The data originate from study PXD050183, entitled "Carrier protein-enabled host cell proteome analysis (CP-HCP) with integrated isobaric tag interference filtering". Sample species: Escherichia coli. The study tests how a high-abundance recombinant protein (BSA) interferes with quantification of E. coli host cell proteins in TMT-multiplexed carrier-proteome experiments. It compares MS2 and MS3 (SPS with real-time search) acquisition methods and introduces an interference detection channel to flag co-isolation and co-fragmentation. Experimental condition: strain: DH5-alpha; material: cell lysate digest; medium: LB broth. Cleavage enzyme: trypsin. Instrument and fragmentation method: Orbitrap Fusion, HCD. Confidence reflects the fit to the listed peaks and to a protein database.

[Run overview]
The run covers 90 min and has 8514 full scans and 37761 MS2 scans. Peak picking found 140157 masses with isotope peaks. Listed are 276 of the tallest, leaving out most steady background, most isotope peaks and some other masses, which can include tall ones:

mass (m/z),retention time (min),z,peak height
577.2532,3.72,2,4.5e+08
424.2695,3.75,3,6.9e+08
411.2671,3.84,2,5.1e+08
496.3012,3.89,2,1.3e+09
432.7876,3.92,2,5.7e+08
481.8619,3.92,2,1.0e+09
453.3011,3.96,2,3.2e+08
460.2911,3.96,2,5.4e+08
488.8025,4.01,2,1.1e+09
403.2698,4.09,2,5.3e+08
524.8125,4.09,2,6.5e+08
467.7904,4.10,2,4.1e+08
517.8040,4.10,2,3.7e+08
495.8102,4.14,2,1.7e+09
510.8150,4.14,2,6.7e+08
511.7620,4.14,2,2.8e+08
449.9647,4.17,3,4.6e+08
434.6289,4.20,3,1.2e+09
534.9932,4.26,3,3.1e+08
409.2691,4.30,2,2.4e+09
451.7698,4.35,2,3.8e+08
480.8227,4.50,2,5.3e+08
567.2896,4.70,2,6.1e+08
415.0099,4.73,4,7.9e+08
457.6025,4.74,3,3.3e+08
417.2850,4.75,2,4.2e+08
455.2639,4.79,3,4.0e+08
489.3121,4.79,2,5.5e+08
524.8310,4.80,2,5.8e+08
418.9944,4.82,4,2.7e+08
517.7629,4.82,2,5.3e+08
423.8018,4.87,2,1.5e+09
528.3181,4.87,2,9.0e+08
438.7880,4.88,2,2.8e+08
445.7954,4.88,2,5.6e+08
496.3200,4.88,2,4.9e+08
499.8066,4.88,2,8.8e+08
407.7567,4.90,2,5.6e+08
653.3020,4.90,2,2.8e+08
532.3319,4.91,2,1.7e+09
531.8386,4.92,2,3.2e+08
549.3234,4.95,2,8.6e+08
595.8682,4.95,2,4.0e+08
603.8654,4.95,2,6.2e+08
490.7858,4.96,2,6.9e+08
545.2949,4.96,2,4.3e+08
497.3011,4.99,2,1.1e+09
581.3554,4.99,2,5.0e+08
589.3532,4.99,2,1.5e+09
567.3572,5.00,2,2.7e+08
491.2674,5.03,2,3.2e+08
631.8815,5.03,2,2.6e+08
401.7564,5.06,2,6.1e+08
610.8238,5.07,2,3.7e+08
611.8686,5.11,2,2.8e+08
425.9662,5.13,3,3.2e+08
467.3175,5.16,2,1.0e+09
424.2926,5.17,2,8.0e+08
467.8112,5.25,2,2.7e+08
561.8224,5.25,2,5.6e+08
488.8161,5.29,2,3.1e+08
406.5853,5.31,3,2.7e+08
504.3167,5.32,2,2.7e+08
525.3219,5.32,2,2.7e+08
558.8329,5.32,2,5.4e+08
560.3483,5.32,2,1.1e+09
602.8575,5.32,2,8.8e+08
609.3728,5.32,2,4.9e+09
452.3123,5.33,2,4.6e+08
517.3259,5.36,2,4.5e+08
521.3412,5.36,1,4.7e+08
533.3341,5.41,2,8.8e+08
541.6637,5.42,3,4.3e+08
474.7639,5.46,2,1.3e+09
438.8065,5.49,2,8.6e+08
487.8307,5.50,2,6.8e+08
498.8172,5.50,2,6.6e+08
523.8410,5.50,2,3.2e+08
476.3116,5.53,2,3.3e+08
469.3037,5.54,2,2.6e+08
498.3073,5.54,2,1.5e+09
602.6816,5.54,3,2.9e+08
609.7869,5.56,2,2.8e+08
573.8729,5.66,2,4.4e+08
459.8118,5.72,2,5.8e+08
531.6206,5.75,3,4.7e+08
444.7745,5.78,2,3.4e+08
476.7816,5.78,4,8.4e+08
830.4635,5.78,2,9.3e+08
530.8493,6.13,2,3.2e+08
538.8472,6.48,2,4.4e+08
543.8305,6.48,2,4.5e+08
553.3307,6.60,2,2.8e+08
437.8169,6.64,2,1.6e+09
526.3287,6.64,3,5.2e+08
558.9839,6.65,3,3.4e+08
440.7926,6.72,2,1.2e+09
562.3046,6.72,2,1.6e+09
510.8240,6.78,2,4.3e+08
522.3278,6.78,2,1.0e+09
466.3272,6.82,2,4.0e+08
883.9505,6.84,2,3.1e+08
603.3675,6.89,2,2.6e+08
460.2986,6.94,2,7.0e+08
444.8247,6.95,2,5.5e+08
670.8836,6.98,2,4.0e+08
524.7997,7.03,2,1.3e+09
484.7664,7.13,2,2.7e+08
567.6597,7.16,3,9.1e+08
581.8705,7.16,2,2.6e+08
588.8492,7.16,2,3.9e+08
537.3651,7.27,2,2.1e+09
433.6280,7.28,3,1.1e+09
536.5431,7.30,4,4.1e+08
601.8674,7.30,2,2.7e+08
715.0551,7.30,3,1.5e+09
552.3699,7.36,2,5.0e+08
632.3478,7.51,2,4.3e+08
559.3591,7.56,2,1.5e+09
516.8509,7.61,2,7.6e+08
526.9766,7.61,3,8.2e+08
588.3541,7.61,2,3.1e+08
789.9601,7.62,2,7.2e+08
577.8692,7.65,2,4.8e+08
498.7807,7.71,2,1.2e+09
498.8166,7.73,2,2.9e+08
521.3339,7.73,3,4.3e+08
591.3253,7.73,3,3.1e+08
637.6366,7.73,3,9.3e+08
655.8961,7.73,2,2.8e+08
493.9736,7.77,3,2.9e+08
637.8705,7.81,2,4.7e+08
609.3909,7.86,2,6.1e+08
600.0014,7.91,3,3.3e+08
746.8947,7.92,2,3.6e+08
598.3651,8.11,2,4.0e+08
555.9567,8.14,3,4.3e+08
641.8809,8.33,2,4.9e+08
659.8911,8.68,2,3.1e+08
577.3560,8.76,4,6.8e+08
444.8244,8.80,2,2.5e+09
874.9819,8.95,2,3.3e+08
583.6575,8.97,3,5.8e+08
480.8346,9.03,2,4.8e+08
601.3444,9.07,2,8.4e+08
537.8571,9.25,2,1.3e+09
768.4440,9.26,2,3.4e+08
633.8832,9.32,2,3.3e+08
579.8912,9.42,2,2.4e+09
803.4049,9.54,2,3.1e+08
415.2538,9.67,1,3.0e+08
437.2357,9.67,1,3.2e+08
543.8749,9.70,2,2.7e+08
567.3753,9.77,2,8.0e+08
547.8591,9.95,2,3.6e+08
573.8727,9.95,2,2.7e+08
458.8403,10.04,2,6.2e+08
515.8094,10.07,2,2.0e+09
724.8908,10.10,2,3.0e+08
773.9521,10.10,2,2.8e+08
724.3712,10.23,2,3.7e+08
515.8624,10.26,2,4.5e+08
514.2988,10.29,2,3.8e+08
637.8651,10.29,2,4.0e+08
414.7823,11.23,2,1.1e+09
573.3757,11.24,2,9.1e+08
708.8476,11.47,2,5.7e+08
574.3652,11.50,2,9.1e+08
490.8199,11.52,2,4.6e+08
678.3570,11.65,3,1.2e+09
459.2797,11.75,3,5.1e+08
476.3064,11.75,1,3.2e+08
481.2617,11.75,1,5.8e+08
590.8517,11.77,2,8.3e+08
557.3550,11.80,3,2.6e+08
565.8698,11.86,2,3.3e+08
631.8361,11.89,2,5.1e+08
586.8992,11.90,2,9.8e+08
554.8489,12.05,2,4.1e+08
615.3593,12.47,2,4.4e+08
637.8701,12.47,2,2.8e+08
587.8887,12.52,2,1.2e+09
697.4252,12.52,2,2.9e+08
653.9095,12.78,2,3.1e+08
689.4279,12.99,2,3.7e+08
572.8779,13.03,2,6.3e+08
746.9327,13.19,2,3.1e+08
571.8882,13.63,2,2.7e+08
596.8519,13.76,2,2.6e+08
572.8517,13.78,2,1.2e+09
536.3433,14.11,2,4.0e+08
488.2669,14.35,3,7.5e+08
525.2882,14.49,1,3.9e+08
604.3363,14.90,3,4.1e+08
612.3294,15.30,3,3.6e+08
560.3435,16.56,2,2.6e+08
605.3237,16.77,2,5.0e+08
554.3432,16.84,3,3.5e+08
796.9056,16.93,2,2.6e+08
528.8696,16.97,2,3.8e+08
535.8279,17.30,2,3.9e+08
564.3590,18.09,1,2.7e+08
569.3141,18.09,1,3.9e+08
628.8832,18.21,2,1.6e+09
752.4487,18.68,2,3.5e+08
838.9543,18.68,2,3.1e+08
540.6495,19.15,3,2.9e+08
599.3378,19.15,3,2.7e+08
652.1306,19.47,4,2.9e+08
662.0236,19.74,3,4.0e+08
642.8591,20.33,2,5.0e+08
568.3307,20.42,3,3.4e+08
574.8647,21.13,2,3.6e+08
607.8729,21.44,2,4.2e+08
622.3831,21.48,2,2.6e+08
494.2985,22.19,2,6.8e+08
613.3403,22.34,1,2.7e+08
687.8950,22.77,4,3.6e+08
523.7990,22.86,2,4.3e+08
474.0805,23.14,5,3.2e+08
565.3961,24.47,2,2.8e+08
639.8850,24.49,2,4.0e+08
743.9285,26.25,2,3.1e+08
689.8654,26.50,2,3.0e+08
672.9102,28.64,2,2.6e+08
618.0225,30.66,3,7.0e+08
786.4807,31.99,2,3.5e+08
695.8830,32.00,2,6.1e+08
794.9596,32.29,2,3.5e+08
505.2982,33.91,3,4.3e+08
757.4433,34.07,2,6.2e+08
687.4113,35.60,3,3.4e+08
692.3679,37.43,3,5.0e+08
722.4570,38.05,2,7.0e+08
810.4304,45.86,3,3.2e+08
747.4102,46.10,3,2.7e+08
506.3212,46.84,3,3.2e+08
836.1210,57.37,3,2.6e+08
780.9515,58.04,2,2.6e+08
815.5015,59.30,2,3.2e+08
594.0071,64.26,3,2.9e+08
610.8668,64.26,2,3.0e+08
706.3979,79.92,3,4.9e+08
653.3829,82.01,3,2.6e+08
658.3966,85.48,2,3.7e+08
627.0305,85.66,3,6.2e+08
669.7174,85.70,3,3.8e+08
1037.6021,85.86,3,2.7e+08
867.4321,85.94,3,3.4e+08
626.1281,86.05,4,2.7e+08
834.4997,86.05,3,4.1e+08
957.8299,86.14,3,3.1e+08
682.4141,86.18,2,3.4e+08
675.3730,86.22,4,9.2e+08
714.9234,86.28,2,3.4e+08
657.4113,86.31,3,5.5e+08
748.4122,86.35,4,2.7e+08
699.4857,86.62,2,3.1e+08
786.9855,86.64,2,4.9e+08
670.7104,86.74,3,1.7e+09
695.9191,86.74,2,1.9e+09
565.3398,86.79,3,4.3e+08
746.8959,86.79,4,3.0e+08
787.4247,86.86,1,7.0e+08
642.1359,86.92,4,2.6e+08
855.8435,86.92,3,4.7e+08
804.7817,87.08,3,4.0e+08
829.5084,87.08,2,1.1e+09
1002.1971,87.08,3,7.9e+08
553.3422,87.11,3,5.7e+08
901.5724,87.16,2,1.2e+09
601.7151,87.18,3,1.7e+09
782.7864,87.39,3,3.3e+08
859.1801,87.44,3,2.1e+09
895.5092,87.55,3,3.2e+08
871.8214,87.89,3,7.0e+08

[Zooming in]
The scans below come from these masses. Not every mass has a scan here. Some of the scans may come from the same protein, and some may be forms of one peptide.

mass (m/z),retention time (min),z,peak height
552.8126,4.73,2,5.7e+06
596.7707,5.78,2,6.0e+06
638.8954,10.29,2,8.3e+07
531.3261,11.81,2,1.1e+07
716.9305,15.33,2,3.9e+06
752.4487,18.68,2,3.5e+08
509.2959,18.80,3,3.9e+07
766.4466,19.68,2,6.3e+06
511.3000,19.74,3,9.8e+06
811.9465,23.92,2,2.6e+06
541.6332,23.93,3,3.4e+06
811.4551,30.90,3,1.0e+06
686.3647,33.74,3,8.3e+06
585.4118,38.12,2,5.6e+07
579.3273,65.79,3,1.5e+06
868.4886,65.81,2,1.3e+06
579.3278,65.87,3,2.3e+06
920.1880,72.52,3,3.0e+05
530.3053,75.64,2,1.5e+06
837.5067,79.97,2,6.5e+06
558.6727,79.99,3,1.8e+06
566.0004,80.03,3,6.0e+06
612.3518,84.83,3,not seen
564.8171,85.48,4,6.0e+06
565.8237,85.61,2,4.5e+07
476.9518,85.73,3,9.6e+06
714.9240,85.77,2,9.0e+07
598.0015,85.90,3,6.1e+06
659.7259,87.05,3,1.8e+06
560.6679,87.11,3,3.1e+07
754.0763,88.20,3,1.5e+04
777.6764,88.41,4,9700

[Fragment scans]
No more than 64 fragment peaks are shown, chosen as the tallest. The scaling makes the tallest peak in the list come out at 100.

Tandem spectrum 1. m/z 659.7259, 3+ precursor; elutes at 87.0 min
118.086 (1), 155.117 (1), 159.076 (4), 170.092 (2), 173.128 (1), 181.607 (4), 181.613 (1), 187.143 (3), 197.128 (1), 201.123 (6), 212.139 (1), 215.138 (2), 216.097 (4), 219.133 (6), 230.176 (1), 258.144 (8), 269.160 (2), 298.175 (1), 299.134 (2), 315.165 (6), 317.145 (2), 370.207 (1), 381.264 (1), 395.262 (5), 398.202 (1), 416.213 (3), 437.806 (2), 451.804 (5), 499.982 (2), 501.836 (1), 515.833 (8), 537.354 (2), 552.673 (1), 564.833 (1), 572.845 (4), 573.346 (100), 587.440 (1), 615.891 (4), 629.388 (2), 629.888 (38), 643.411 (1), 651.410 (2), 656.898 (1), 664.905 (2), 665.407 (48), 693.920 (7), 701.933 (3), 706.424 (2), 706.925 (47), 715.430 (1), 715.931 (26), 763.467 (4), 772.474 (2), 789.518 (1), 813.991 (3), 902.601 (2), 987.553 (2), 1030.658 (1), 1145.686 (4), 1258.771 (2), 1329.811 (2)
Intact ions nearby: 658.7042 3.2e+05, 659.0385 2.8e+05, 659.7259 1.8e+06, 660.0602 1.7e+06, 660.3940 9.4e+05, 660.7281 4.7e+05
Candidates, best first:
#1 (+229.16)-K(+229.16)AMLQDIATLTGGTV, confident
Protein: Chaperonin GroEL (groEL, P0A6F7)
Marked peaks: 573.346 [b6^2+], 665.407 [b8^2+], 706.925 [b9-H2O^2+], 629.888 [b7^2+], 715.931 [b9^2+], 258.144 [y3-H2O], 515.833 [b5^2+], 315.165 [y4-H2O], 201.123 [y2-H2O], 219.133 [y2], 395.262 [b3^2+], 451.804 [b4^2+], 1145.686 [b6], 763.467 [b10-H2O^2+], 813.991 [b11-H2O^2+], 416.213 [y5-H2O], 772.474 [b10^2+], 1329.811 [b8], 902.601 [b4], 1258.771 [b7], 1030.658 [b5], 564.833 [b6-NH3^2+], 587.440 [b1], 789.518 [b3], 118.086 [y1], 656.898 [b8-NH3^2+]

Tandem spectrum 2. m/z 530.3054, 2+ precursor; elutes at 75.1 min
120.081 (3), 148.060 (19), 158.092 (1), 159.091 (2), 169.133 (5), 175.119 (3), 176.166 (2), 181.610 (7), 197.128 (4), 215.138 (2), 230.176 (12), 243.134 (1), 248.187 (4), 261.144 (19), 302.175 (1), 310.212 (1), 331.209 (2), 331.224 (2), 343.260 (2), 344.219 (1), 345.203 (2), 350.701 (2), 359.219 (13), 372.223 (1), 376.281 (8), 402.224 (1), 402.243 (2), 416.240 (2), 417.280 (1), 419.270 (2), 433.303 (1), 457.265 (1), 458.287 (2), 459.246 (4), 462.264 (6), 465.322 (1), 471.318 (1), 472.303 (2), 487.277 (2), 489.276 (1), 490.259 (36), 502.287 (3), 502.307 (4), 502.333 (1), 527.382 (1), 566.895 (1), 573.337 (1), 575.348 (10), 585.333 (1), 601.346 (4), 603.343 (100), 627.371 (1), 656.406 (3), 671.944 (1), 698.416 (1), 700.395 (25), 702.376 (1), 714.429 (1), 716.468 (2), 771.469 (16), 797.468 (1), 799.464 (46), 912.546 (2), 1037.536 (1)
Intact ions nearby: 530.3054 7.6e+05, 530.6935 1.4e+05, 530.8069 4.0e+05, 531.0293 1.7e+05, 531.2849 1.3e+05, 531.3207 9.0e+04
Candidates, best first:
#1 (+229.16)-EMLPVLE, confident
Protein: Chaperonin GroEL (groEL, P0A6F7)
Marked peaks: 603.343 [b3], 799.464 [b5], 490.259 [b2], 700.395 [b4], 148.060 [y1], 261.144 [y2], 771.469 [a5], 359.219 [b1], 575.348 [a3], 462.264 [a2], 169.133 [internal PV-CO], 197.128 [internal PV], 331.224 [a1], 912.546 [b6], 243.134 [y2-H2O], 310.212 [internal LPV], 585.333 [b3-H2O], 457.265 [y4]

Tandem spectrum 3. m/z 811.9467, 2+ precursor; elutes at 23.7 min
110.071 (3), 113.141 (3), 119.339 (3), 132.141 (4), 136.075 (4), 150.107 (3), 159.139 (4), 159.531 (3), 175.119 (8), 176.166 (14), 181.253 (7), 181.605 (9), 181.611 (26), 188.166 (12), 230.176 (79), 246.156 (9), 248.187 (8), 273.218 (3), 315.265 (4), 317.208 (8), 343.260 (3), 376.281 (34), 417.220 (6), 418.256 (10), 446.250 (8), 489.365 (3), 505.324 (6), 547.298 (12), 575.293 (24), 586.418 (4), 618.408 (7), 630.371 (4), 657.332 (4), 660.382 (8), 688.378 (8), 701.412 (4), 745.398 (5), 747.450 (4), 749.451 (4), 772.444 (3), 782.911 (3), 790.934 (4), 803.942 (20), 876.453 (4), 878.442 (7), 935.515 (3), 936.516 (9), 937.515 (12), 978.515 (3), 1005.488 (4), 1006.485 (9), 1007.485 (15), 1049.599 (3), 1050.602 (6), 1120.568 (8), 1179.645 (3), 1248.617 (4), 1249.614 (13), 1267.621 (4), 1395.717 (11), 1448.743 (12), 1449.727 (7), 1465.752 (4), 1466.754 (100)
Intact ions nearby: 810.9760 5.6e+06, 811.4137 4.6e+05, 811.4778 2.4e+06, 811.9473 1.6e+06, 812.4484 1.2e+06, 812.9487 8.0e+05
Candidates, best first:
#1 (+229.16)-SEEIGMELEK(+229.16), confident
Protein: Chaperonin GroEL (groEL, P0A6F7)
Marked peaks: 376.281 [y1], 575.293 [b3], 547.298 [a3], 418.256 [a2], 317.208 [b1], 688.378 [b4], 446.250 [b2], 660.382 [a4], 618.408 [y3], 505.324 [y2], 745.398 [b5], 1005.488 [b7], 747.450 [y4], 935.515 [y6]

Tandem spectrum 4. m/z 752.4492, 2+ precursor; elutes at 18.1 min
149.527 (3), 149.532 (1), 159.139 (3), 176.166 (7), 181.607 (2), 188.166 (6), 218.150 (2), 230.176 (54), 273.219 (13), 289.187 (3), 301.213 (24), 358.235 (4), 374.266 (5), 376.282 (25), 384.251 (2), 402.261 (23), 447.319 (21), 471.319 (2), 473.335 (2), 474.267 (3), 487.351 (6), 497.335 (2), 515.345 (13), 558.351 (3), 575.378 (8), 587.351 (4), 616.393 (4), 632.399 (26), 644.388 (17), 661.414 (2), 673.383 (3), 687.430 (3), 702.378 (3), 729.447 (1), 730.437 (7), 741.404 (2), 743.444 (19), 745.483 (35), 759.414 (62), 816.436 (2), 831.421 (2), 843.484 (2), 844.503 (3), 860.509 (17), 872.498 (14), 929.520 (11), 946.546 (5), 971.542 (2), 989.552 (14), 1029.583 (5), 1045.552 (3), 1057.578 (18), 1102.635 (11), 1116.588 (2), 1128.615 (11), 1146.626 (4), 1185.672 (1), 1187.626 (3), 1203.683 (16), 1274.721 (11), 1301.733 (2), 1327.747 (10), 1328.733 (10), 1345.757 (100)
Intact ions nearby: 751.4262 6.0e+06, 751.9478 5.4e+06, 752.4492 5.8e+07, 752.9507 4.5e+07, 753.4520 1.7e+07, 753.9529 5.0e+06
Candidates, best first:
#1 (+229.16)-ATLEDLGQAK(+229.16), confident
Protein: Chaperonin GroEL (groEL, P0A6F7)
Marked peaks: 759.414 [b5], 745.483 [y5], 632.399 [y4], 376.282 [y1], 301.213 [b1], 402.261 [b2], 447.319 [y2], 743.444 [parent-H2O^2+], 1057.578 [b8], 860.509 [y6], 644.388 [b4], 1203.683 [y9], 872.498 [b6], 989.552 [y7], 273.219 [a1], 515.345 [b3], 929.520 [b7], 1102.635 [y8], 1128.615 [b9], 575.378 [y3], 487.351 [a3], 1029.583 [a8], 374.266 [a2], 616.393 [a4], 844.503 [a6], 558.351 [y3-NH3], 497.335 [b3-H2O], 971.542 [y7-H2O], 741.404 [b5-H2O], 843.484 [y6-NH3], 384.251 [b2-H2O], 1185.672 [y9-H2O]

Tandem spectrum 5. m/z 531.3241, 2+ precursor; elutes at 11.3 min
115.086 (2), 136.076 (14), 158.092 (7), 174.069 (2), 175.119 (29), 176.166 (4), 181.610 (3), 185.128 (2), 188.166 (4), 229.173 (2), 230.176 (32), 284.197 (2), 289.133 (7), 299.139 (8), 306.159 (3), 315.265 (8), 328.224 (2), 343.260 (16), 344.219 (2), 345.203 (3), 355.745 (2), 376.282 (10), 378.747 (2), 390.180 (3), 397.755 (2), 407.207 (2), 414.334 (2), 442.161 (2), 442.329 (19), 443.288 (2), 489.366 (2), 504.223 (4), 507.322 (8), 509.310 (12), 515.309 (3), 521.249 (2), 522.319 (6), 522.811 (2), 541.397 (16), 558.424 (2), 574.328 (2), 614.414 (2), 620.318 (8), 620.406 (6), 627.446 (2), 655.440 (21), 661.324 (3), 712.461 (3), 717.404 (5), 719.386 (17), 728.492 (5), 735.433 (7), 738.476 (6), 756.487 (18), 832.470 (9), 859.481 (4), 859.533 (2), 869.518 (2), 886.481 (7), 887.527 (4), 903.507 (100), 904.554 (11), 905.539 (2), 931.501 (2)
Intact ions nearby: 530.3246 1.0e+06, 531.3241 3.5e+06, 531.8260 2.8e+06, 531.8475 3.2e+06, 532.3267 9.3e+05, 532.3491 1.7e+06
Candidates, best first:
#1 (+229.16)-LVVNTMR, confident
Protein: Chaperonin GroEL (groEL, P0A6F7)
Marked peaks: 175.119 [y1], 655.440 [b4], 442.329 [b2], 756.487 [b5], 719.386 [y6], 343.260 [b1], 541.397 [b3], 315.265 [a1], 620.318 [y5], 158.092 [y1-NH3], 289.133 [y2-NH3], 738.476 [b5-H2O], 522.319 [parent-H2O^2+], 728.492 [a5], 887.527 [b6], 504.223 [y4-NH3], 306.159 [y2], 390.180 [y3-NH3], 414.334 [a2], 521.249 [y4], 522.811 [parent-NH3^2+], 407.207 [y3], 869.518 [b6-H2O], 859.533 [a6]

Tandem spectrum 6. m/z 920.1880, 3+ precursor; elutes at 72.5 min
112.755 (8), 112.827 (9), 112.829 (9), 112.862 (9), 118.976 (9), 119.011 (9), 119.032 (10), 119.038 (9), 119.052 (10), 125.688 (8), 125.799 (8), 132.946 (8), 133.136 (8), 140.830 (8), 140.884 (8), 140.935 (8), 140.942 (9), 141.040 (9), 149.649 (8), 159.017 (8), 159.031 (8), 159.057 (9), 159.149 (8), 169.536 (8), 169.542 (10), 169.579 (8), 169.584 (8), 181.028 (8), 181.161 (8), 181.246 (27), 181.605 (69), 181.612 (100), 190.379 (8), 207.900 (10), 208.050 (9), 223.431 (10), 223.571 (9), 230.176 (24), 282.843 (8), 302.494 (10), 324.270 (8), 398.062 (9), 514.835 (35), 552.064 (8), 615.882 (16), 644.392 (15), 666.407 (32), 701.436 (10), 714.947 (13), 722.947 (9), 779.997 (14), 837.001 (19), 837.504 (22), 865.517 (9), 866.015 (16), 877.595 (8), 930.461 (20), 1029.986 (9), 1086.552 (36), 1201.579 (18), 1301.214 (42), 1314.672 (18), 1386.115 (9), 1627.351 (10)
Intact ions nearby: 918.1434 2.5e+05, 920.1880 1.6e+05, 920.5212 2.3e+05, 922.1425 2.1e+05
Candidates, best first:
#1 (+229.16)-VINK(+229.16)DTTTIIDGVGEEAAIQGR, fairly confident
Protein: Chaperonin GroEL (groEL, P0A6F7)
Marked peaks: 1086.552 [y11], 514.835 [b5^2+], 666.407 [b8^2+], 837.504 [b11^2+ M+1], 930.461 [y9], 837.001 [b11^2+], 1314.672 [y13], 1201.579 [y12], 866.015 [b12^2+ M+1], 615.882 [b7^2+], 865.517 [b12^2+], 722.947 [b9^2+]

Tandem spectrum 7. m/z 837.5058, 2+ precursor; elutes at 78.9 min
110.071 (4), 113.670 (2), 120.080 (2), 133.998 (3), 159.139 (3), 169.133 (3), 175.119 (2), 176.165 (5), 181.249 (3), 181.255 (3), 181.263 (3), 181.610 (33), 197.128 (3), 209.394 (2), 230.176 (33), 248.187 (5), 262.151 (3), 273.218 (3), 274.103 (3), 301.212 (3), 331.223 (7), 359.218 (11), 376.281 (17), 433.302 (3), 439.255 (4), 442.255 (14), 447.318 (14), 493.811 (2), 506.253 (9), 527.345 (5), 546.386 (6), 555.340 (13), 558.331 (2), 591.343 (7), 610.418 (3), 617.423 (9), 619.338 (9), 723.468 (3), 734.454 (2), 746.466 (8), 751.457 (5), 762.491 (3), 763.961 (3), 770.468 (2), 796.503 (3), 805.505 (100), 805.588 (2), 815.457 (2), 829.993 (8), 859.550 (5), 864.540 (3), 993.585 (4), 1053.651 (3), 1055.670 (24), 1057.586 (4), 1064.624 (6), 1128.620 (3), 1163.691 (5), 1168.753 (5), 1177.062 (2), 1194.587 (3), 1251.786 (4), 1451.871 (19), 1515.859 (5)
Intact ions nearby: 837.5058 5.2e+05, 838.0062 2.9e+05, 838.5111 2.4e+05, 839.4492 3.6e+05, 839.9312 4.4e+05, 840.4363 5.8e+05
Candidates, best first:
#1 (+229.16)-EM(+15.99)LPVLEAVAK(+229.16), confident
Protein: Chaperonin GroEL (groEL, P0A6F7)
Marked peaks: 805.505 [parent-CH4SO^2+], 1055.670 [y8], 376.281 [y1], 447.318 [y2], 442.255 [b2-CH4SO], 555.340 [b3-CH4SO], 359.218 [b1], 506.253 [b2], 617.423 [y4], 619.338 [b3], 746.466 [y5], 591.343 [a3], 331.223 [a1], 1064.624 [b8-CH4SO], 546.386 [y3], 859.550 [y6], 1163.691 [b9-CH4SO], 751.457 [b5-CH4SO], 1168.753 [y9], 993.585 [b7-CH4SO], 439.255 [internal PVLE], 1057.586 [b7], 864.540 [b6-CH4SO], 1128.620 [b8], 815.457 [b5]

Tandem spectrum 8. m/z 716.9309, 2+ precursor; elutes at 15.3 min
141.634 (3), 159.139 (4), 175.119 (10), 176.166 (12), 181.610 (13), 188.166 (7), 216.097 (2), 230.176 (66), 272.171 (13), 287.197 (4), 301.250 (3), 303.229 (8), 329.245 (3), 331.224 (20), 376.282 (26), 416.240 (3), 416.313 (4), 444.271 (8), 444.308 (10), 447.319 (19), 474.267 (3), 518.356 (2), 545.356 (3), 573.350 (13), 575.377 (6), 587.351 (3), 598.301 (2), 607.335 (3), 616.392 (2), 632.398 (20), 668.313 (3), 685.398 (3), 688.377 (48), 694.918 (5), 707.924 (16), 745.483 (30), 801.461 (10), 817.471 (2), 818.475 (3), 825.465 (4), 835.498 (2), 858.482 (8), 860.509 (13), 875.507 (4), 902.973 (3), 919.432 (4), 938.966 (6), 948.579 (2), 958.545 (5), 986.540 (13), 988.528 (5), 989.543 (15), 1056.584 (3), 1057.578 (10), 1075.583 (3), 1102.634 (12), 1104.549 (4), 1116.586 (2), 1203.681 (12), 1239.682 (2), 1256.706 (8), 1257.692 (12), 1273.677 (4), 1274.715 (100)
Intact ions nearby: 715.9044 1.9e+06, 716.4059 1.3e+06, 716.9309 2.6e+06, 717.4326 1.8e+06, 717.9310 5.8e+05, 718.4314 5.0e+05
Against scan 4, this peptide measures about 71.04 Da lighter. Shared peaks include scan 4's y1, y2, y3, y4, y5, y6, y7 and y8. Moved by the same mass: scan 4's b2 to 331.224 (b1 here), b3 to 444.308 (b2 here), b4 to 573.350 (b3 here), b5 to 688.377 (b4 here), b6 to 801.461 (b5 here).
Candidates, best first:
#1 (+229.16)-TLEDLGQAK(+229.16), confident
Protein: Chaperonin GroEL (groEL, P0A6F7)
Marked peaks: 688.377 [b4], 745.483 [y5], 376.282 [y1], 632.398 [y4], 331.224 [b1], 447.319 [y2], 707.924 [parent-H2O^2+], 989.543 [y7], 573.350 [b3], 986.540 [b7], 860.509 [y6], 1102.634 [y8], 1057.578 [b8], 444.308 [b2], 801.461 [b5], 303.229 [a1], 858.482 [b6], 575.377 [y3], 958.545 [a7], 416.313 [a2], 545.356 [a3]

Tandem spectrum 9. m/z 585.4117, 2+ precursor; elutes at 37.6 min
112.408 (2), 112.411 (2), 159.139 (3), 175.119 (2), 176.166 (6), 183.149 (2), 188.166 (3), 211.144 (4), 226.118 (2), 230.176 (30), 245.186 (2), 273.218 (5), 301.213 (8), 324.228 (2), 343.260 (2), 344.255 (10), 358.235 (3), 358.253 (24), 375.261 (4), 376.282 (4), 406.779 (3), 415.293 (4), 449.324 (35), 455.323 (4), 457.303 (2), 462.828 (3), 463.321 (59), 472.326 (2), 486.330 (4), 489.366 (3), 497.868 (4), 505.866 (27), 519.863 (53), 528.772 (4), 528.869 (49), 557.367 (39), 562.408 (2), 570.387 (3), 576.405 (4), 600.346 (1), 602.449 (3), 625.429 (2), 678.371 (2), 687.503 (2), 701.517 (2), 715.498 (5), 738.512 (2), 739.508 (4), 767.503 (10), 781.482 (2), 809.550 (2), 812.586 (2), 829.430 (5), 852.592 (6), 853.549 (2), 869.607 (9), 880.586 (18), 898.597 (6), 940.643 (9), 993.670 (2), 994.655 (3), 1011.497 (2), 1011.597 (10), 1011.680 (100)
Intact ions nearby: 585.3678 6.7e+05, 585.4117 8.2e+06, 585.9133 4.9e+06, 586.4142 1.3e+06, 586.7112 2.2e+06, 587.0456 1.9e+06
Candidates, best first:
#1 (+229.16)-AGK(+229.16)PLLI, confident
Protein: Chaperonin GroEL (groEL, P0A6F7)
Marked peaks: 463.321 [b5^2+], 519.863 [b6^2+], 869.607 [y6], 301.213 [b1], 852.592 [y6-NH3], 715.498 [b3], 273.218 [a1], 576.405 [parent-H2O^2+], 455.323 [y4], 358.235 [b2], 406.779 [b4^2+], 687.503 [a3], 245.186 [y2], 625.429 [internal GK(+229.16)PL], 812.586 [y5]

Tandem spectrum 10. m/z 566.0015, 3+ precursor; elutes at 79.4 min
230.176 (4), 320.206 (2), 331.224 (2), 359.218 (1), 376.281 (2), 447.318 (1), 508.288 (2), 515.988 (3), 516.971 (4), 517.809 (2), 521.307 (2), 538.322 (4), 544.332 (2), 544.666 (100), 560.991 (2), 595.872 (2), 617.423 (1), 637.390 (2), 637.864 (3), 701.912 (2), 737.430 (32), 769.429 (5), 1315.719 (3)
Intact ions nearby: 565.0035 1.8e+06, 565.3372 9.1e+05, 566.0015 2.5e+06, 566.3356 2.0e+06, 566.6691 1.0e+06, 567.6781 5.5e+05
Candidates, best first:
#1 (+229.16)-EM(+15.99)LPVLEAVAK(+229.16), carrying a sodium ion in place of a proton (+21.982 Da) at an undetermined site, tentative
Protein: Chaperonin GroEL (groEL, P0A6F7), if the peptide is right
Marked peaks: 544.666 [parent-CH4SO^3+], 331.224 [a1], 376.281 [y1], 595.872 [y9^2+], 617.423 [y4], 447.318 [y2], 359.218 [b1]

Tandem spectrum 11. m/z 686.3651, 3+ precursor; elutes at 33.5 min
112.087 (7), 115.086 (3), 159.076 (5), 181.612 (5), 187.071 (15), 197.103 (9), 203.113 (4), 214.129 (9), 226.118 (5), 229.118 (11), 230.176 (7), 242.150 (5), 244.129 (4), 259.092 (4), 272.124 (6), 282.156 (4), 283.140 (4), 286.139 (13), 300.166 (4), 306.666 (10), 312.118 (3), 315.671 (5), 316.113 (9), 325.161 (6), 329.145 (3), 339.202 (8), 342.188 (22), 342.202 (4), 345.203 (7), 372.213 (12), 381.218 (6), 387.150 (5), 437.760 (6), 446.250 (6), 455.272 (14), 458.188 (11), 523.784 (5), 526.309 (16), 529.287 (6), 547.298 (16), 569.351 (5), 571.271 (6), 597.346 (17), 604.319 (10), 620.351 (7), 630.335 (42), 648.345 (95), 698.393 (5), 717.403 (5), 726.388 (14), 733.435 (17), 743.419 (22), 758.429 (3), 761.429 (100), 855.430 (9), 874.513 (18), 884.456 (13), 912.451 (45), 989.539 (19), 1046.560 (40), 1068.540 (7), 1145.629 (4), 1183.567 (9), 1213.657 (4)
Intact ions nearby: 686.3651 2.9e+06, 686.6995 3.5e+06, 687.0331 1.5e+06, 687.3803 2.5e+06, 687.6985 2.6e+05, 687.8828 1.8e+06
Candidates, best first: unknown

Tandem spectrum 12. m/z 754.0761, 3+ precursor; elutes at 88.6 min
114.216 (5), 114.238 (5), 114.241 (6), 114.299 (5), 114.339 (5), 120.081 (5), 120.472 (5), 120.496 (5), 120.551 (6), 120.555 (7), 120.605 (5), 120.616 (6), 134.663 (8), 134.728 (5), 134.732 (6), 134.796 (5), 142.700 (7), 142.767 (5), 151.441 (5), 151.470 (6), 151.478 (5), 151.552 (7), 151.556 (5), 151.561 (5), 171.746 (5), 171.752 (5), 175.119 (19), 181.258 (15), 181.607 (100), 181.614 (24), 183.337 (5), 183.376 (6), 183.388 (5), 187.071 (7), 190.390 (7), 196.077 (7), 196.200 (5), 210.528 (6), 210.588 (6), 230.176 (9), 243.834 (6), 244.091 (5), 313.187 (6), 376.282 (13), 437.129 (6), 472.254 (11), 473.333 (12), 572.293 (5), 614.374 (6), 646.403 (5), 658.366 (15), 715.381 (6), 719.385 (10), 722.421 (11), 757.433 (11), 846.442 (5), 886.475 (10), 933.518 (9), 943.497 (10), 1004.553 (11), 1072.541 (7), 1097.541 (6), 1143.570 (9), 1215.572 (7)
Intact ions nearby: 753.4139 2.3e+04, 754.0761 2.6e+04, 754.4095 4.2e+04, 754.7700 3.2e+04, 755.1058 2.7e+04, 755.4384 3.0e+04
Candidates, best first:
#1 (+229.16)-IAEDVEGEALATLVVNTMR, confident
Protein: Chaperonin GroEL (groEL, P0A6F7)
Marked peaks: 175.119 [y1], 658.366 [b4], 757.433 [b5], 1004.553 [y9], 943.497 [b7], 719.385 [y6], 886.475 [b6], 1143.570 [b9], 933.518 [y8], 1072.541 [b8]

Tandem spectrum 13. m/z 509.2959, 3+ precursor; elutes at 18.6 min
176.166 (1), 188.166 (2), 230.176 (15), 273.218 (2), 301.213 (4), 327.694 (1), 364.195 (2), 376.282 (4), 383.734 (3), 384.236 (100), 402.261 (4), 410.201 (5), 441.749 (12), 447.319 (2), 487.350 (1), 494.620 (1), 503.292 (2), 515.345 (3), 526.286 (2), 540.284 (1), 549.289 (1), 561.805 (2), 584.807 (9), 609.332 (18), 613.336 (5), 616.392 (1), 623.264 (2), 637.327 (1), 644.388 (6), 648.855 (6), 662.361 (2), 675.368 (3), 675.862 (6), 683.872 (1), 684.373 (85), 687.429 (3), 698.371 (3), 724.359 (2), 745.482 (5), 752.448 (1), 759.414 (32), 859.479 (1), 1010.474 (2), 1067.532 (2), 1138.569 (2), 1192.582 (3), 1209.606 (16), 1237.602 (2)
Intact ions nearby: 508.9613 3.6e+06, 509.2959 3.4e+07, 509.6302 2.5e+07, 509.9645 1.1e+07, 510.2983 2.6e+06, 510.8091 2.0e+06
Candidates, best first: no confident match

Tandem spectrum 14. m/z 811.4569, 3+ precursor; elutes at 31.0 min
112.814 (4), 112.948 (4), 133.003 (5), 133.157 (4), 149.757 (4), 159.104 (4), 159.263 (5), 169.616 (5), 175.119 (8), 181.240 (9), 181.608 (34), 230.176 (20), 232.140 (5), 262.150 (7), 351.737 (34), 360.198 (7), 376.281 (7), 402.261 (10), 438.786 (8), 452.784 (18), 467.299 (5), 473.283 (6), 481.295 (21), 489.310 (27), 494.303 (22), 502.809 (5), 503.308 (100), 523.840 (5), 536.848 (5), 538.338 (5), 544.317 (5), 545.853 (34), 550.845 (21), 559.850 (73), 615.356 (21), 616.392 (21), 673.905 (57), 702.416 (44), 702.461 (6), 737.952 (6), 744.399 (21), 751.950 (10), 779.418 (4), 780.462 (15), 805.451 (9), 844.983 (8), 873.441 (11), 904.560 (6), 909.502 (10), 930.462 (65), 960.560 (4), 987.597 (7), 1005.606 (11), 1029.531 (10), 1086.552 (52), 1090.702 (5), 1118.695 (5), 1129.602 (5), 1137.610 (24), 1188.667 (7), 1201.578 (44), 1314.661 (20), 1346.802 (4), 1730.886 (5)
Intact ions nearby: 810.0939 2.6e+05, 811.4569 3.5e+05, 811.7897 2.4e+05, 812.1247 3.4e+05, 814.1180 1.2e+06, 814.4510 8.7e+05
Compared with scan 6, the neutral mass is about 326.19 Da lighter. The peaks in common include scan 6's y9, y11, y12 and y13. Shifted by that mass, divided by the ion's charge: scan 6's b5^2+ to 351.737 (b2^2+ here), b7^2+ to 452.784 (b4^2+ here), b8^2+ to 503.308 (b5^2+ here), b9^2+ to 559.850 (b6^2+ here), b11^2+ to 673.905 (b8^2+ here).
Candidates, best first:
#1 (+229.16)-K(+229.16)DTTTIIDGVGEEAAIQGR, confident
Protein: Chaperonin GroEL (groEL, P0A6F7)
Marked peaks: 503.308 [b5^2+], 559.850 [b6^2+], 930.462 [y9], 673.905 [b8^2+], 1086.552 [y11], 1201.578 [y12], 702.416 [b9^2+], 351.737 [b2^2+], 494.303 [b5-H2O^2+], 615.356 [y6], 744.399 [y7], 550.845 [b6-H2O^2+], 616.392 [b7^2+], 1314.661 [y13], 452.784 [b4^2+], 780.462 [b11^2+], 873.441 [y8], 1005.606 [b5], 402.261 [b3^2+], 1029.531 [y10], 751.950 [b10^2+], 909.502 [b13^2+], 805.451 [parent-H2O^3+], 175.119 [y1], 844.983 [b12^2+], 987.597 [b5-H2O], 360.198 [y3], 904.560 [b4], 473.283 [y4], 702.461 [b2], 544.317 [y5], 232.140 [y2], 1118.695 [b6], 1730.886 [y17], 1129.602 [b18^2+], 1346.802 [b8]

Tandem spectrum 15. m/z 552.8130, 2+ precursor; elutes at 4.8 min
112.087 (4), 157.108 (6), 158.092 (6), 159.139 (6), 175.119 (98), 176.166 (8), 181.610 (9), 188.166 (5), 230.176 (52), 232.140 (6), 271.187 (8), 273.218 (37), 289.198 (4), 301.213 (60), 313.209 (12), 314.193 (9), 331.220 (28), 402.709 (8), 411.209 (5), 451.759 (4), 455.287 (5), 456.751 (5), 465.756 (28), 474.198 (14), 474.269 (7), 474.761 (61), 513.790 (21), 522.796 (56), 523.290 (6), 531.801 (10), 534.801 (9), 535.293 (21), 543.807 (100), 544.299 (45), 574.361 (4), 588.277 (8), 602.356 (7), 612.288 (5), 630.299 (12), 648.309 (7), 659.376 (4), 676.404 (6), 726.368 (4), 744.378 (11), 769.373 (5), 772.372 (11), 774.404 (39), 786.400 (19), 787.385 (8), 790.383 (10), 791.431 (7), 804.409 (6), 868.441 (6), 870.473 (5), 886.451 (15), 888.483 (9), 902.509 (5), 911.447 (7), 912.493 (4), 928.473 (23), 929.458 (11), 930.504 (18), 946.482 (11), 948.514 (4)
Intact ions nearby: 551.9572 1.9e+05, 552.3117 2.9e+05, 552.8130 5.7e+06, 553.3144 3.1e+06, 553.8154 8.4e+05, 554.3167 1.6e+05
Candidates, best first:
#1 (+229.16)-APGFGDRR, tentative
Protein: Chaperonin GroEL (groEL, P0A6F7), if the peptide is right
Marked peaks: 543.807 [parent-H2O^2+], 175.119 [y1], 301.213 [b1], 544.299 [parent-NH3^2+], 774.404 [b6], 273.218 [a1], 465.756 [b7^2+], 331.220 [y2], 786.400 [y7-H2O], 930.504 [b7], 474.198 [internal PGFGD], 630.299 [internal PGFGDR], 313.209 [y2-H2O], 314.193 [y2-NH3], 787.385 [y7-NH3], 402.709 [y7^2+], 602.356 [b4], 804.409 [y7], 158.092 [y1-NH3], 157.108 [y1-H2O], 455.287 [b3], 456.751 [b7-H2O^2+], 902.509 [a7], 659.376 [b5], 574.361 [a4], 112.087 [imm(R-NH3)], 912.493 [b7-H2O]

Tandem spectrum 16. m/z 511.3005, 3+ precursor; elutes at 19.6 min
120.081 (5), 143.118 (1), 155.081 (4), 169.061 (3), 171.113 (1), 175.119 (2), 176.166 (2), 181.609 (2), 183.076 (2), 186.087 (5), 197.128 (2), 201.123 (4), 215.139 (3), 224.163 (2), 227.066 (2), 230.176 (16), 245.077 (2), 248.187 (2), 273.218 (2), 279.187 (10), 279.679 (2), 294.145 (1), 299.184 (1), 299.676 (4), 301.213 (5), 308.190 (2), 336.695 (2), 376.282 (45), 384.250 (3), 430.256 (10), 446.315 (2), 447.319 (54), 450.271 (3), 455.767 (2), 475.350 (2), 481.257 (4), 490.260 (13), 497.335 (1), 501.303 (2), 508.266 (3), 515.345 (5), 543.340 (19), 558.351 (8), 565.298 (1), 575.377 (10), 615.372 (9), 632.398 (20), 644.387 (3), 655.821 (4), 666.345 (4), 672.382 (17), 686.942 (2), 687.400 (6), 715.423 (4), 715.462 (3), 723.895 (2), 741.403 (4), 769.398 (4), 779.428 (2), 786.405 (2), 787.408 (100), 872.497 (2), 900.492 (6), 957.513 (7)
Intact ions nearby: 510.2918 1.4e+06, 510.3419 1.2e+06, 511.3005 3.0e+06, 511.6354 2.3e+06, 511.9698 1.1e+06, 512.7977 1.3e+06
Relative to scan 4, this peptide measures about 28.00 Da heavier. Recurring here: that scan's b1, y1, y2, y3 and y4. Moved by the same mass: scan 4's b2 to 430.256, b3 to 543.340, b4 to 672.382, b5 to 787.408, b6 to 900.492.
Candidates, best first:
#1 (+229.16)-AT(+27.99)LEDLGQAK(+229.16), fairly confident
Protein: Chaperonin GroEL (groEL, P0A6F7)
Marked peaks: 787.408 [b5], 447.319 [y2], 376.282 [y1], 632.398 [y4], 543.340 [b3], 672.382 [b4], 575.377 [y3], 430.256 [b2], 615.372 [y4-NH3], 558.351 [y3-NH3], 957.513 [b7], 900.492 [b6], 301.213 [b1], 515.345 [a3], 769.398 [b5-H2O], 644.387 [a4], 224.163 [y2^2+], 273.218 [a1], 279.679 [y3-NH3^2+], 872.497 [a6], 308.190 [y4-NH3^2+]

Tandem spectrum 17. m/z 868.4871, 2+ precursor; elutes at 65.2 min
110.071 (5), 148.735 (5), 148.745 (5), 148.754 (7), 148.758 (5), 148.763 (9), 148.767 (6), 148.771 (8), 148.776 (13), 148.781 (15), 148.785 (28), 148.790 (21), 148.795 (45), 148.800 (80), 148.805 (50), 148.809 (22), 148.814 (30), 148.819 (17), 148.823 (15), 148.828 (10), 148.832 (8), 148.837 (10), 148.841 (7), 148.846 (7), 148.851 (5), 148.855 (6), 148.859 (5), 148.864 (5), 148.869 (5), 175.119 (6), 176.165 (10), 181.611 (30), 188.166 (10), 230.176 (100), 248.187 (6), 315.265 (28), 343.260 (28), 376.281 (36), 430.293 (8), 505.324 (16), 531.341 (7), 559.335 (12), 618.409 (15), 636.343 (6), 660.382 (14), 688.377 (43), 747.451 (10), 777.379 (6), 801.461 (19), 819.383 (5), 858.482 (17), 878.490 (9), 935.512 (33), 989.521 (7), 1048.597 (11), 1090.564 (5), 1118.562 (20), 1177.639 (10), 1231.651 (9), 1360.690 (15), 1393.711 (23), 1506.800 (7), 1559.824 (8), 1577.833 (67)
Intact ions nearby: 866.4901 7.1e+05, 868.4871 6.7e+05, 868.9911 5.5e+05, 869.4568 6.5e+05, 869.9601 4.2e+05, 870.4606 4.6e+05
Relative to scan 3, the neutral mass is about 113.08 Da heavier. Recurring here: scan 3's y1, y2, y3, y4 and y6. Moved by the same mass: that scan's b1 to 430.293 (b2 here), b2 to 559.335 (b3 here), b3 to 688.377 (b4 here), b4 to 801.461 (b5 here), b5 to 858.482 (b6 here).
Candidates, best first:
#1 (+229.16)-ISEEIGMELEK(+229.16), confident
Protein: Chaperonin GroEL (groEL, P0A6F7)
Marked peaks: 688.377 [b4], 376.281 [y1], 935.512 [y6], 315.265 [a1], 343.260 [b1], 1393.711 [y10], 1118.562 [b8], 801.461 [b5], 858.482 [b6], 505.324 [y2], 618.409 [y3], 1360.690 [b10], 660.382 [a4], 559.335 [b3], 1048.597 [y7], 747.451 [y4], 1177.639 [y8], 878.490 [y5], 1231.651 [b9], 430.293 [b2], 989.521 [b7], 531.341 [a3]

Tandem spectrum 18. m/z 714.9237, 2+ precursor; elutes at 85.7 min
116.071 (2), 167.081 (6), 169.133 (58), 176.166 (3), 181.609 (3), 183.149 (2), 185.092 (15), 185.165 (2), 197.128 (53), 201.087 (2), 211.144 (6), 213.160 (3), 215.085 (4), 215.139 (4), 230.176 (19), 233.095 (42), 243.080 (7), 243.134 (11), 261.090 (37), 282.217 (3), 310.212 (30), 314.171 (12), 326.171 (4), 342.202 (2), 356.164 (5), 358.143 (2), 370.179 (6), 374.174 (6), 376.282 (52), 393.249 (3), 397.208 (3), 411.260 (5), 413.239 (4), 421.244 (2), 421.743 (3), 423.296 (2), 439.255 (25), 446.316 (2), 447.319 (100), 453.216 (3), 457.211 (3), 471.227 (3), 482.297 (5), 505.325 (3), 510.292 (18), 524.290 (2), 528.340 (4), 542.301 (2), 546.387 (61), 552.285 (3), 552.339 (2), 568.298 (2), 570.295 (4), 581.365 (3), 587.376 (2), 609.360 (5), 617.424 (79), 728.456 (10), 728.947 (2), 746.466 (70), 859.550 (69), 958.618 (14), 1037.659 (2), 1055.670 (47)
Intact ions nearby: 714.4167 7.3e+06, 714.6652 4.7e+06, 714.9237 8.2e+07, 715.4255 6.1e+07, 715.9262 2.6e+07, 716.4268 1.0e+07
Against scan 7, this peptide measures about 245.16 Da lighter. The peaks in common include that scan's y1, y2, y3, y4, y5, y6 and y8. Moved by the same mass: scan 7's b2 to 261.090, b3 to 374.174, b5 to 570.295.
Candidates, best first:
#1 EMLPVLEAVAK(+229.16), confident
Protein: Chaperonin GroEL (groEL, P0A6F7)
Marked peaks: 447.319 [y2], 617.424 [y4], 746.466 [y5], 859.550 [y6], 546.387 [y3], 169.133 [internal PV-CO], 197.128 [internal PV], 376.282 [y1], 1055.670 [y8], 233.095 [a2], 261.090 [b2], 310.212 [internal LPV], 439.255 [internal PVLE], 510.292 [internal PVLEA], 958.618 [y7], 314.171 [internal LEA], 243.134 [internal LE], 728.456 [y5-H2O], 243.080 [b2-H2O], 374.174 [b3], 211.144 [internal LP], 356.164 [b3-H2O], 609.360 [internal PVLEAV], 528.340 [y8^2+], 570.295 [b5], 215.139 [internal LE-CO], 413.239 [internal VLEA], 453.216 [b4-H2O], 552.285 [b5-H2O], 213.160 [internal VL], 471.227 [b4], 183.149 [internal LP-CO], 542.301 [a5], 423.296 [internal LPVL], 185.165 [internal VL-CO], 342.202 [internal VLE], 201.087 [internal EA], 1037.659 [y8-H2O]

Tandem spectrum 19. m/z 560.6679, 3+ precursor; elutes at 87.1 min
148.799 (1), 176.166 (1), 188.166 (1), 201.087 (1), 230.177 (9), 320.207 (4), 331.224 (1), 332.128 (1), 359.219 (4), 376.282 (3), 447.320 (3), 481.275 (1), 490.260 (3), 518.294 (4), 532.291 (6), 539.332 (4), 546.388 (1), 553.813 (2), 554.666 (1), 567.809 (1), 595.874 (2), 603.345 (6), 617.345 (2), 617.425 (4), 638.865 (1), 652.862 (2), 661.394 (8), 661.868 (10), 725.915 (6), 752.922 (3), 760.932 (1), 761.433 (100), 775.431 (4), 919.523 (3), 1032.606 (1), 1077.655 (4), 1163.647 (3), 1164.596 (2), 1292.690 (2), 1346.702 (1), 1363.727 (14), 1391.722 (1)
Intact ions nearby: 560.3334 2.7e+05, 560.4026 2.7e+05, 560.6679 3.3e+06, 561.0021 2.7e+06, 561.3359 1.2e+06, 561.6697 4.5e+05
Compared with scan 18, the neutral mass is about 251.15 Da heavier. Recurring here: scan 18's y1, y2, y3 and y4.
Candidates, best first:
#1 (+229.16)-EMLPVLEAVAK(+229.16) with a sodium ion in place of a proton (+21.982 Da); the site is not settled, fairly confident
Protein: Chaperonin GroEL (groEL, P0A6F7)
Marked peaks: 661.394 [y10^2+], 603.345 [b3], 1077.655 [y8], 539.332 [y8^2+], 359.219 [b1], 617.425 [y4], 376.282 [y1], 490.260 [b2], 447.320 [y2], 595.874 [y9^2+], 554.666 [parent-H2O^3+], 331.224 [a1], 546.388 [y3]

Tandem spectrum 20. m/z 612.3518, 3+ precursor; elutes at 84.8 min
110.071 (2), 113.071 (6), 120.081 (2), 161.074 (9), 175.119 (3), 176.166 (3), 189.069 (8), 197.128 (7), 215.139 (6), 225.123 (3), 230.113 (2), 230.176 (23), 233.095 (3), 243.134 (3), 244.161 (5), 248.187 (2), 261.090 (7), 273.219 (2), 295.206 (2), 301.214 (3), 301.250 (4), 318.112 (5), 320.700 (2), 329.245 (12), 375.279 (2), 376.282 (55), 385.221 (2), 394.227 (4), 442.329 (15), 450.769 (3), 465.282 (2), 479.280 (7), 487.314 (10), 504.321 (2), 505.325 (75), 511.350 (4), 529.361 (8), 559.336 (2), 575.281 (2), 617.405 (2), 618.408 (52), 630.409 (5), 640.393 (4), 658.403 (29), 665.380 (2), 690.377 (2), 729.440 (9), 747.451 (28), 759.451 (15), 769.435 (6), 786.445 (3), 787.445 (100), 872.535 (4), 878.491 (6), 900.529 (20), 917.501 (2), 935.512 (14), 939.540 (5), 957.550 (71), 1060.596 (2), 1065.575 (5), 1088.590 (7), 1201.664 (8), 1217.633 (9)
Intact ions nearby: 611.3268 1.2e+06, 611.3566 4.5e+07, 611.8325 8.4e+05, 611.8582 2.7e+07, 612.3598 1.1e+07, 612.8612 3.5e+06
Against scan 17, this peptide measures about 99.07 Da heavier. Recurring here: scan 17's y1, y2, y3, y4, y5 and y6. Moved by the same mass: scan 17's b1 to 442.329 (b2 here), b2 to 529.361 (b3 here), b3 to 658.403 (b4 here), b4 to 787.445 (b5 here), b5 to 900.529 (b6 here).
Candidates, best first:
#1 (+229.16)-VISEEIGMELEK(+229.16), confident
Protein: Chaperonin GroEL (groEL, P0A6F7)
Marked peaks: 787.445 [b5], 505.325 [y2], 957.550 [b7], 376.282 [y1], 618.408 [y3], 658.403 [b4], 747.451 [y4], 900.529 [b6], 442.329 [b2], 759.451 [a5], 935.512 [y6], 329.245 [b1], 487.314 [y2-H2O], 161.074 [internal GM-CO], 1217.633 [b9], 729.440 [y4-H2O], 529.361 [b3], 189.069 [internal GM], 1088.590 [b8], 261.090 [internal ME], 215.139 [internal EI-CO], 878.491 [y5], 769.435 [b5-H2O], 318.112 [internal GME], 630.409 [a4], 939.540 [b7-H2O], 244.161 [y2-H2O^2+], 872.535 [a6], 301.250 [a1], 511.350 [b3-H2O], 640.393 [b4-H2O], 225.123 [internal EI-H2O], 233.095 [internal ME-CO], 243.134 [internal EI], 917.501 [y6-H2O], 1060.596 [a8]

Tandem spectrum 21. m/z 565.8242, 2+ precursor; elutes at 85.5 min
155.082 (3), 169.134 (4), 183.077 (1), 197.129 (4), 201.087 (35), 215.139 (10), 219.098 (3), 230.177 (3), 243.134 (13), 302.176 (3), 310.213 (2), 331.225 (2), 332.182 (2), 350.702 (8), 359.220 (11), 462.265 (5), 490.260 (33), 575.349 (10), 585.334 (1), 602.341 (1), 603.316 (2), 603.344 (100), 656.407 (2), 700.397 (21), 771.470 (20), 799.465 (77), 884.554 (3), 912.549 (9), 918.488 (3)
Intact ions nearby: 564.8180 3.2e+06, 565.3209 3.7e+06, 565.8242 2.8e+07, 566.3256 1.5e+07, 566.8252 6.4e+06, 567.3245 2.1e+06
Against scan 2, the neutral mass is about 71.04 Da heavier. Shared peaks include that scan's b1, b2, b3, b4, b5 and b6. Moved by the same mass: scan 2's y1 to 219.098 (y2 here), y2 to 332.182 (y3 here).
Candidates, best first:
#1 (+229.16)-EMLPVLEA, confident
Protein: Chaperonin GroEL (groEL, P0A6F7)
Marked peaks: 603.344 [b3], 799.465 [b5], 201.087 [y2-H2O], 490.260 [b2], 700.397 [b4], 771.470 [a5], 243.134 [internal LE], 359.220 [b1], 575.349 [a3], 215.139 [internal LE-CO], 912.549 [b6], 462.265 [a2], 169.134 [internal PV-CO], 197.129 [internal PV], 219.098 [y2], 884.554 [a6], 331.225 [a1], 310.213 [internal LPV], 332.182 [y3], 585.334 [b3-H2O]

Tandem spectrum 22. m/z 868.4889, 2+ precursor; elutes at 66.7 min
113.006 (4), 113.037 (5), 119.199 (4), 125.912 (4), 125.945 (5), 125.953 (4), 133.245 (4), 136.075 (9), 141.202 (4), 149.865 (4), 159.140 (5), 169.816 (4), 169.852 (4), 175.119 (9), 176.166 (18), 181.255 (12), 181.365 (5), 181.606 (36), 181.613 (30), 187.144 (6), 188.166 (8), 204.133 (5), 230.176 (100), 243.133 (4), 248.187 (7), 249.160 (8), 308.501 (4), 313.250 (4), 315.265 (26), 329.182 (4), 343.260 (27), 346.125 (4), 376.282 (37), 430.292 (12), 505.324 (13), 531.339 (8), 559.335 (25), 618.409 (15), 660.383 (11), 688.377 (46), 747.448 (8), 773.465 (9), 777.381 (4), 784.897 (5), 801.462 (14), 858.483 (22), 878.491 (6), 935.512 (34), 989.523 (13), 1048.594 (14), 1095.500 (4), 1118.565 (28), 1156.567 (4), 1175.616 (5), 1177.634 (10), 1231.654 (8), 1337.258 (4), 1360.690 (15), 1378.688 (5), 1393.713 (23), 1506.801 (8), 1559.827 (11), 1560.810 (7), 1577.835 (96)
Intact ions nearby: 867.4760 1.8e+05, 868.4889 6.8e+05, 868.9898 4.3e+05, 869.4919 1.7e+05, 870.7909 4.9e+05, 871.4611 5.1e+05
The same precursor as scan 17, but 2 min later. Shared peaks include scan 17's y2, y3, y4, y5, y6, y7, y8 and y10.
Candidates, best first:
#1 (+229.16)-ISEEIGMELEK(+229.16), confident
Protein: Chaperonin GroEL (groEL, P0A6F7)
Marked peaks: 688.377 [b4], 376.282 [y1], 935.512 [y6], 1118.565 [b8], 343.260 [b1], 315.265 [a1], 559.335 [b3], 1393.713 [y10], 858.483 [b6], 618.409 [y3], 1360.690 [b10], 1048.594 [y7], 801.462 [b5], 989.523 [b7], 505.324 [y2], 430.292 [b2], 660.383 [a4], 1177.634 [y8], 773.465 [a5], 747.448 [y4], 1231.654 [b9], 531.339 [a3], 878.491 [y5], 346.125 [internal SEE], 243.133 [internal EI]

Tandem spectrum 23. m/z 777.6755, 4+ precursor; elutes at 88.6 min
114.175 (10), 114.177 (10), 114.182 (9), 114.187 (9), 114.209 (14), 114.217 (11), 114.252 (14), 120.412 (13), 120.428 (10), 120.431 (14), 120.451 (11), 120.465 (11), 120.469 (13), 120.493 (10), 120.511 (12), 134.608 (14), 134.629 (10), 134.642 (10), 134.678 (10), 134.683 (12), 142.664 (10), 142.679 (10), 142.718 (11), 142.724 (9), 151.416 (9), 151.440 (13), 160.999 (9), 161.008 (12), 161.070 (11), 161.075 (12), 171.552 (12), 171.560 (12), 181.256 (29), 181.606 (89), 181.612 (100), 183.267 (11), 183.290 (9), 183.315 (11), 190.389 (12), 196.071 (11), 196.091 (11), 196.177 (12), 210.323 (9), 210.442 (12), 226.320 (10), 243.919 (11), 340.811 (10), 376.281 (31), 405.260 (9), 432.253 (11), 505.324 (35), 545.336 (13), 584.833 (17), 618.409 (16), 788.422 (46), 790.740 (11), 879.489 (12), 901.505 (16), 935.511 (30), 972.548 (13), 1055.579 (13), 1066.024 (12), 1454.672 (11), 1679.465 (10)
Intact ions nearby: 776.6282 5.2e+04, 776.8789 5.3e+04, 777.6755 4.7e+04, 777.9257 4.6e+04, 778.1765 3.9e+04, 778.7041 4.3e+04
Against scan 20, this peptide measures about 1272.64 Da heavier. The peaks in common include scan 20's y1, y2, y3 and y6.
Candidates, best first:
#1 (+229.16)-AMLQDIATLTGGTVISEEIGMELEK(+229.16), fairly confident
Protein: Chaperonin GroEL (groEL, P0A6F7)
Marked peaks: 788.422 [b5], 505.324 [y2], 376.281 [y1], 935.511 [y6], 618.409 [y3], 901.505 [b6], 972.548 [b7], 1055.579 [b8-H2O], 545.336 [b3], 432.253 [b2]

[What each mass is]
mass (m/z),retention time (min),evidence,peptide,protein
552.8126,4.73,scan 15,(+229.16)-APGFGDRR (uncertain),"groEL, if the peptide is right"
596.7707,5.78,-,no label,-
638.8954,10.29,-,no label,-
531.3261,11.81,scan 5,(+229.16)-LVVNTMR,groEL
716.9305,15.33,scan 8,(+229.16)-TLEDLGQAK(+229.16),groEL
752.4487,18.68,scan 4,(+229.16)-ATLEDLGQAK(+229.16),groEL
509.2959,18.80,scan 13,no label,-
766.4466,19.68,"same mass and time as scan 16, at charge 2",(+229.16)-AT(+27.99)LEDLGQAK(+229.16),groEL
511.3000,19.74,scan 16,(+229.16)-AT(+27.99)LEDLGQAK(+229.16),groEL
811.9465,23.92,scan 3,(+229.16)-SEEIGMELEK(+229.16),groEL
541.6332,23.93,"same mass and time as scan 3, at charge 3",(+229.16)-SEEIGMELEK(+229.16),groEL
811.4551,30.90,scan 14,(+229.16)-K(+229.16)DTTTIIDGVGEEAAIQGR,groEL
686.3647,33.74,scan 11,no label,-
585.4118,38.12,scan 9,(+229.16)-AGK(+229.16)PLLI,groEL
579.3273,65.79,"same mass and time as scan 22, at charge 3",(+229.16)-ISEEIGMELEK(+229.16),groEL
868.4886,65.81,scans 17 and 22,(+229.16)-ISEEIGMELEK(+229.16),groEL
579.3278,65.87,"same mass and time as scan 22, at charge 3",(+229.16)-ISEEIGMELEK(+229.16),groEL
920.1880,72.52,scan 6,(+229.16)-VINK(+229.16)DTTTIIDGVGEEAAIQGR,groEL
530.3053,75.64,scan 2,(+229.16)-EMLPVLE,groEL
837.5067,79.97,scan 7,(+229.16)-EM(+15.99)LPVLEAVAK(+229.16),groEL
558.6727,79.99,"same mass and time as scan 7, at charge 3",(+229.16)-EM(+15.99)LPVLEAVAK(+229.16),groEL
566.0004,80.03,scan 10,(+229.16)-EM(+15.99)LPVLEAVAK(+229.16) with a sodium ion in place of a proton (+21.982 Da) (unlocalised) (only a guess),"groEL, if the peptide is right"
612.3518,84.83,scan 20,(+229.16)-VISEEIGMELEK(+229.16),groEL
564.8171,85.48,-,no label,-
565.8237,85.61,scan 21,(+229.16)-EMLPVLEA,groEL
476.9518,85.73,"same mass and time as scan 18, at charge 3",EMLPVLEAVAK(+229.16),groEL
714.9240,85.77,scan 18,EMLPVLEAVAK(+229.16),groEL
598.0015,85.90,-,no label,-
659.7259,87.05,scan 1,(+229.16)-K(+229.16)AMLQDIATLTGGTV,groEL
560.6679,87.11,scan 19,(+229.16)-EMLPVLEAVAK(+229.16) with a sodium ion in place of a proton (+21.982 Da) (unlocalised),groEL
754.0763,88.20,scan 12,(+229.16)-IAEDVEGEALATLVVNTMR,groEL
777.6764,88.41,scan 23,(+229.16)-AMLQDIATLTGGTVISEEIGMELEK(+229.16),groEL

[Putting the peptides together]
- Scans 1, 2, 3, 4, 5, 6, 7, 8, 9, 12, 14, 16, 17, 18, 19, 20, 21, 22 and 23: 15 peptides of Chaperonin GroEL (groEL, P0A6F7). These scans cover residues 232-268, 286-321 and 324-345 of its 548 residues. Scans 10 and 15 may belong here too.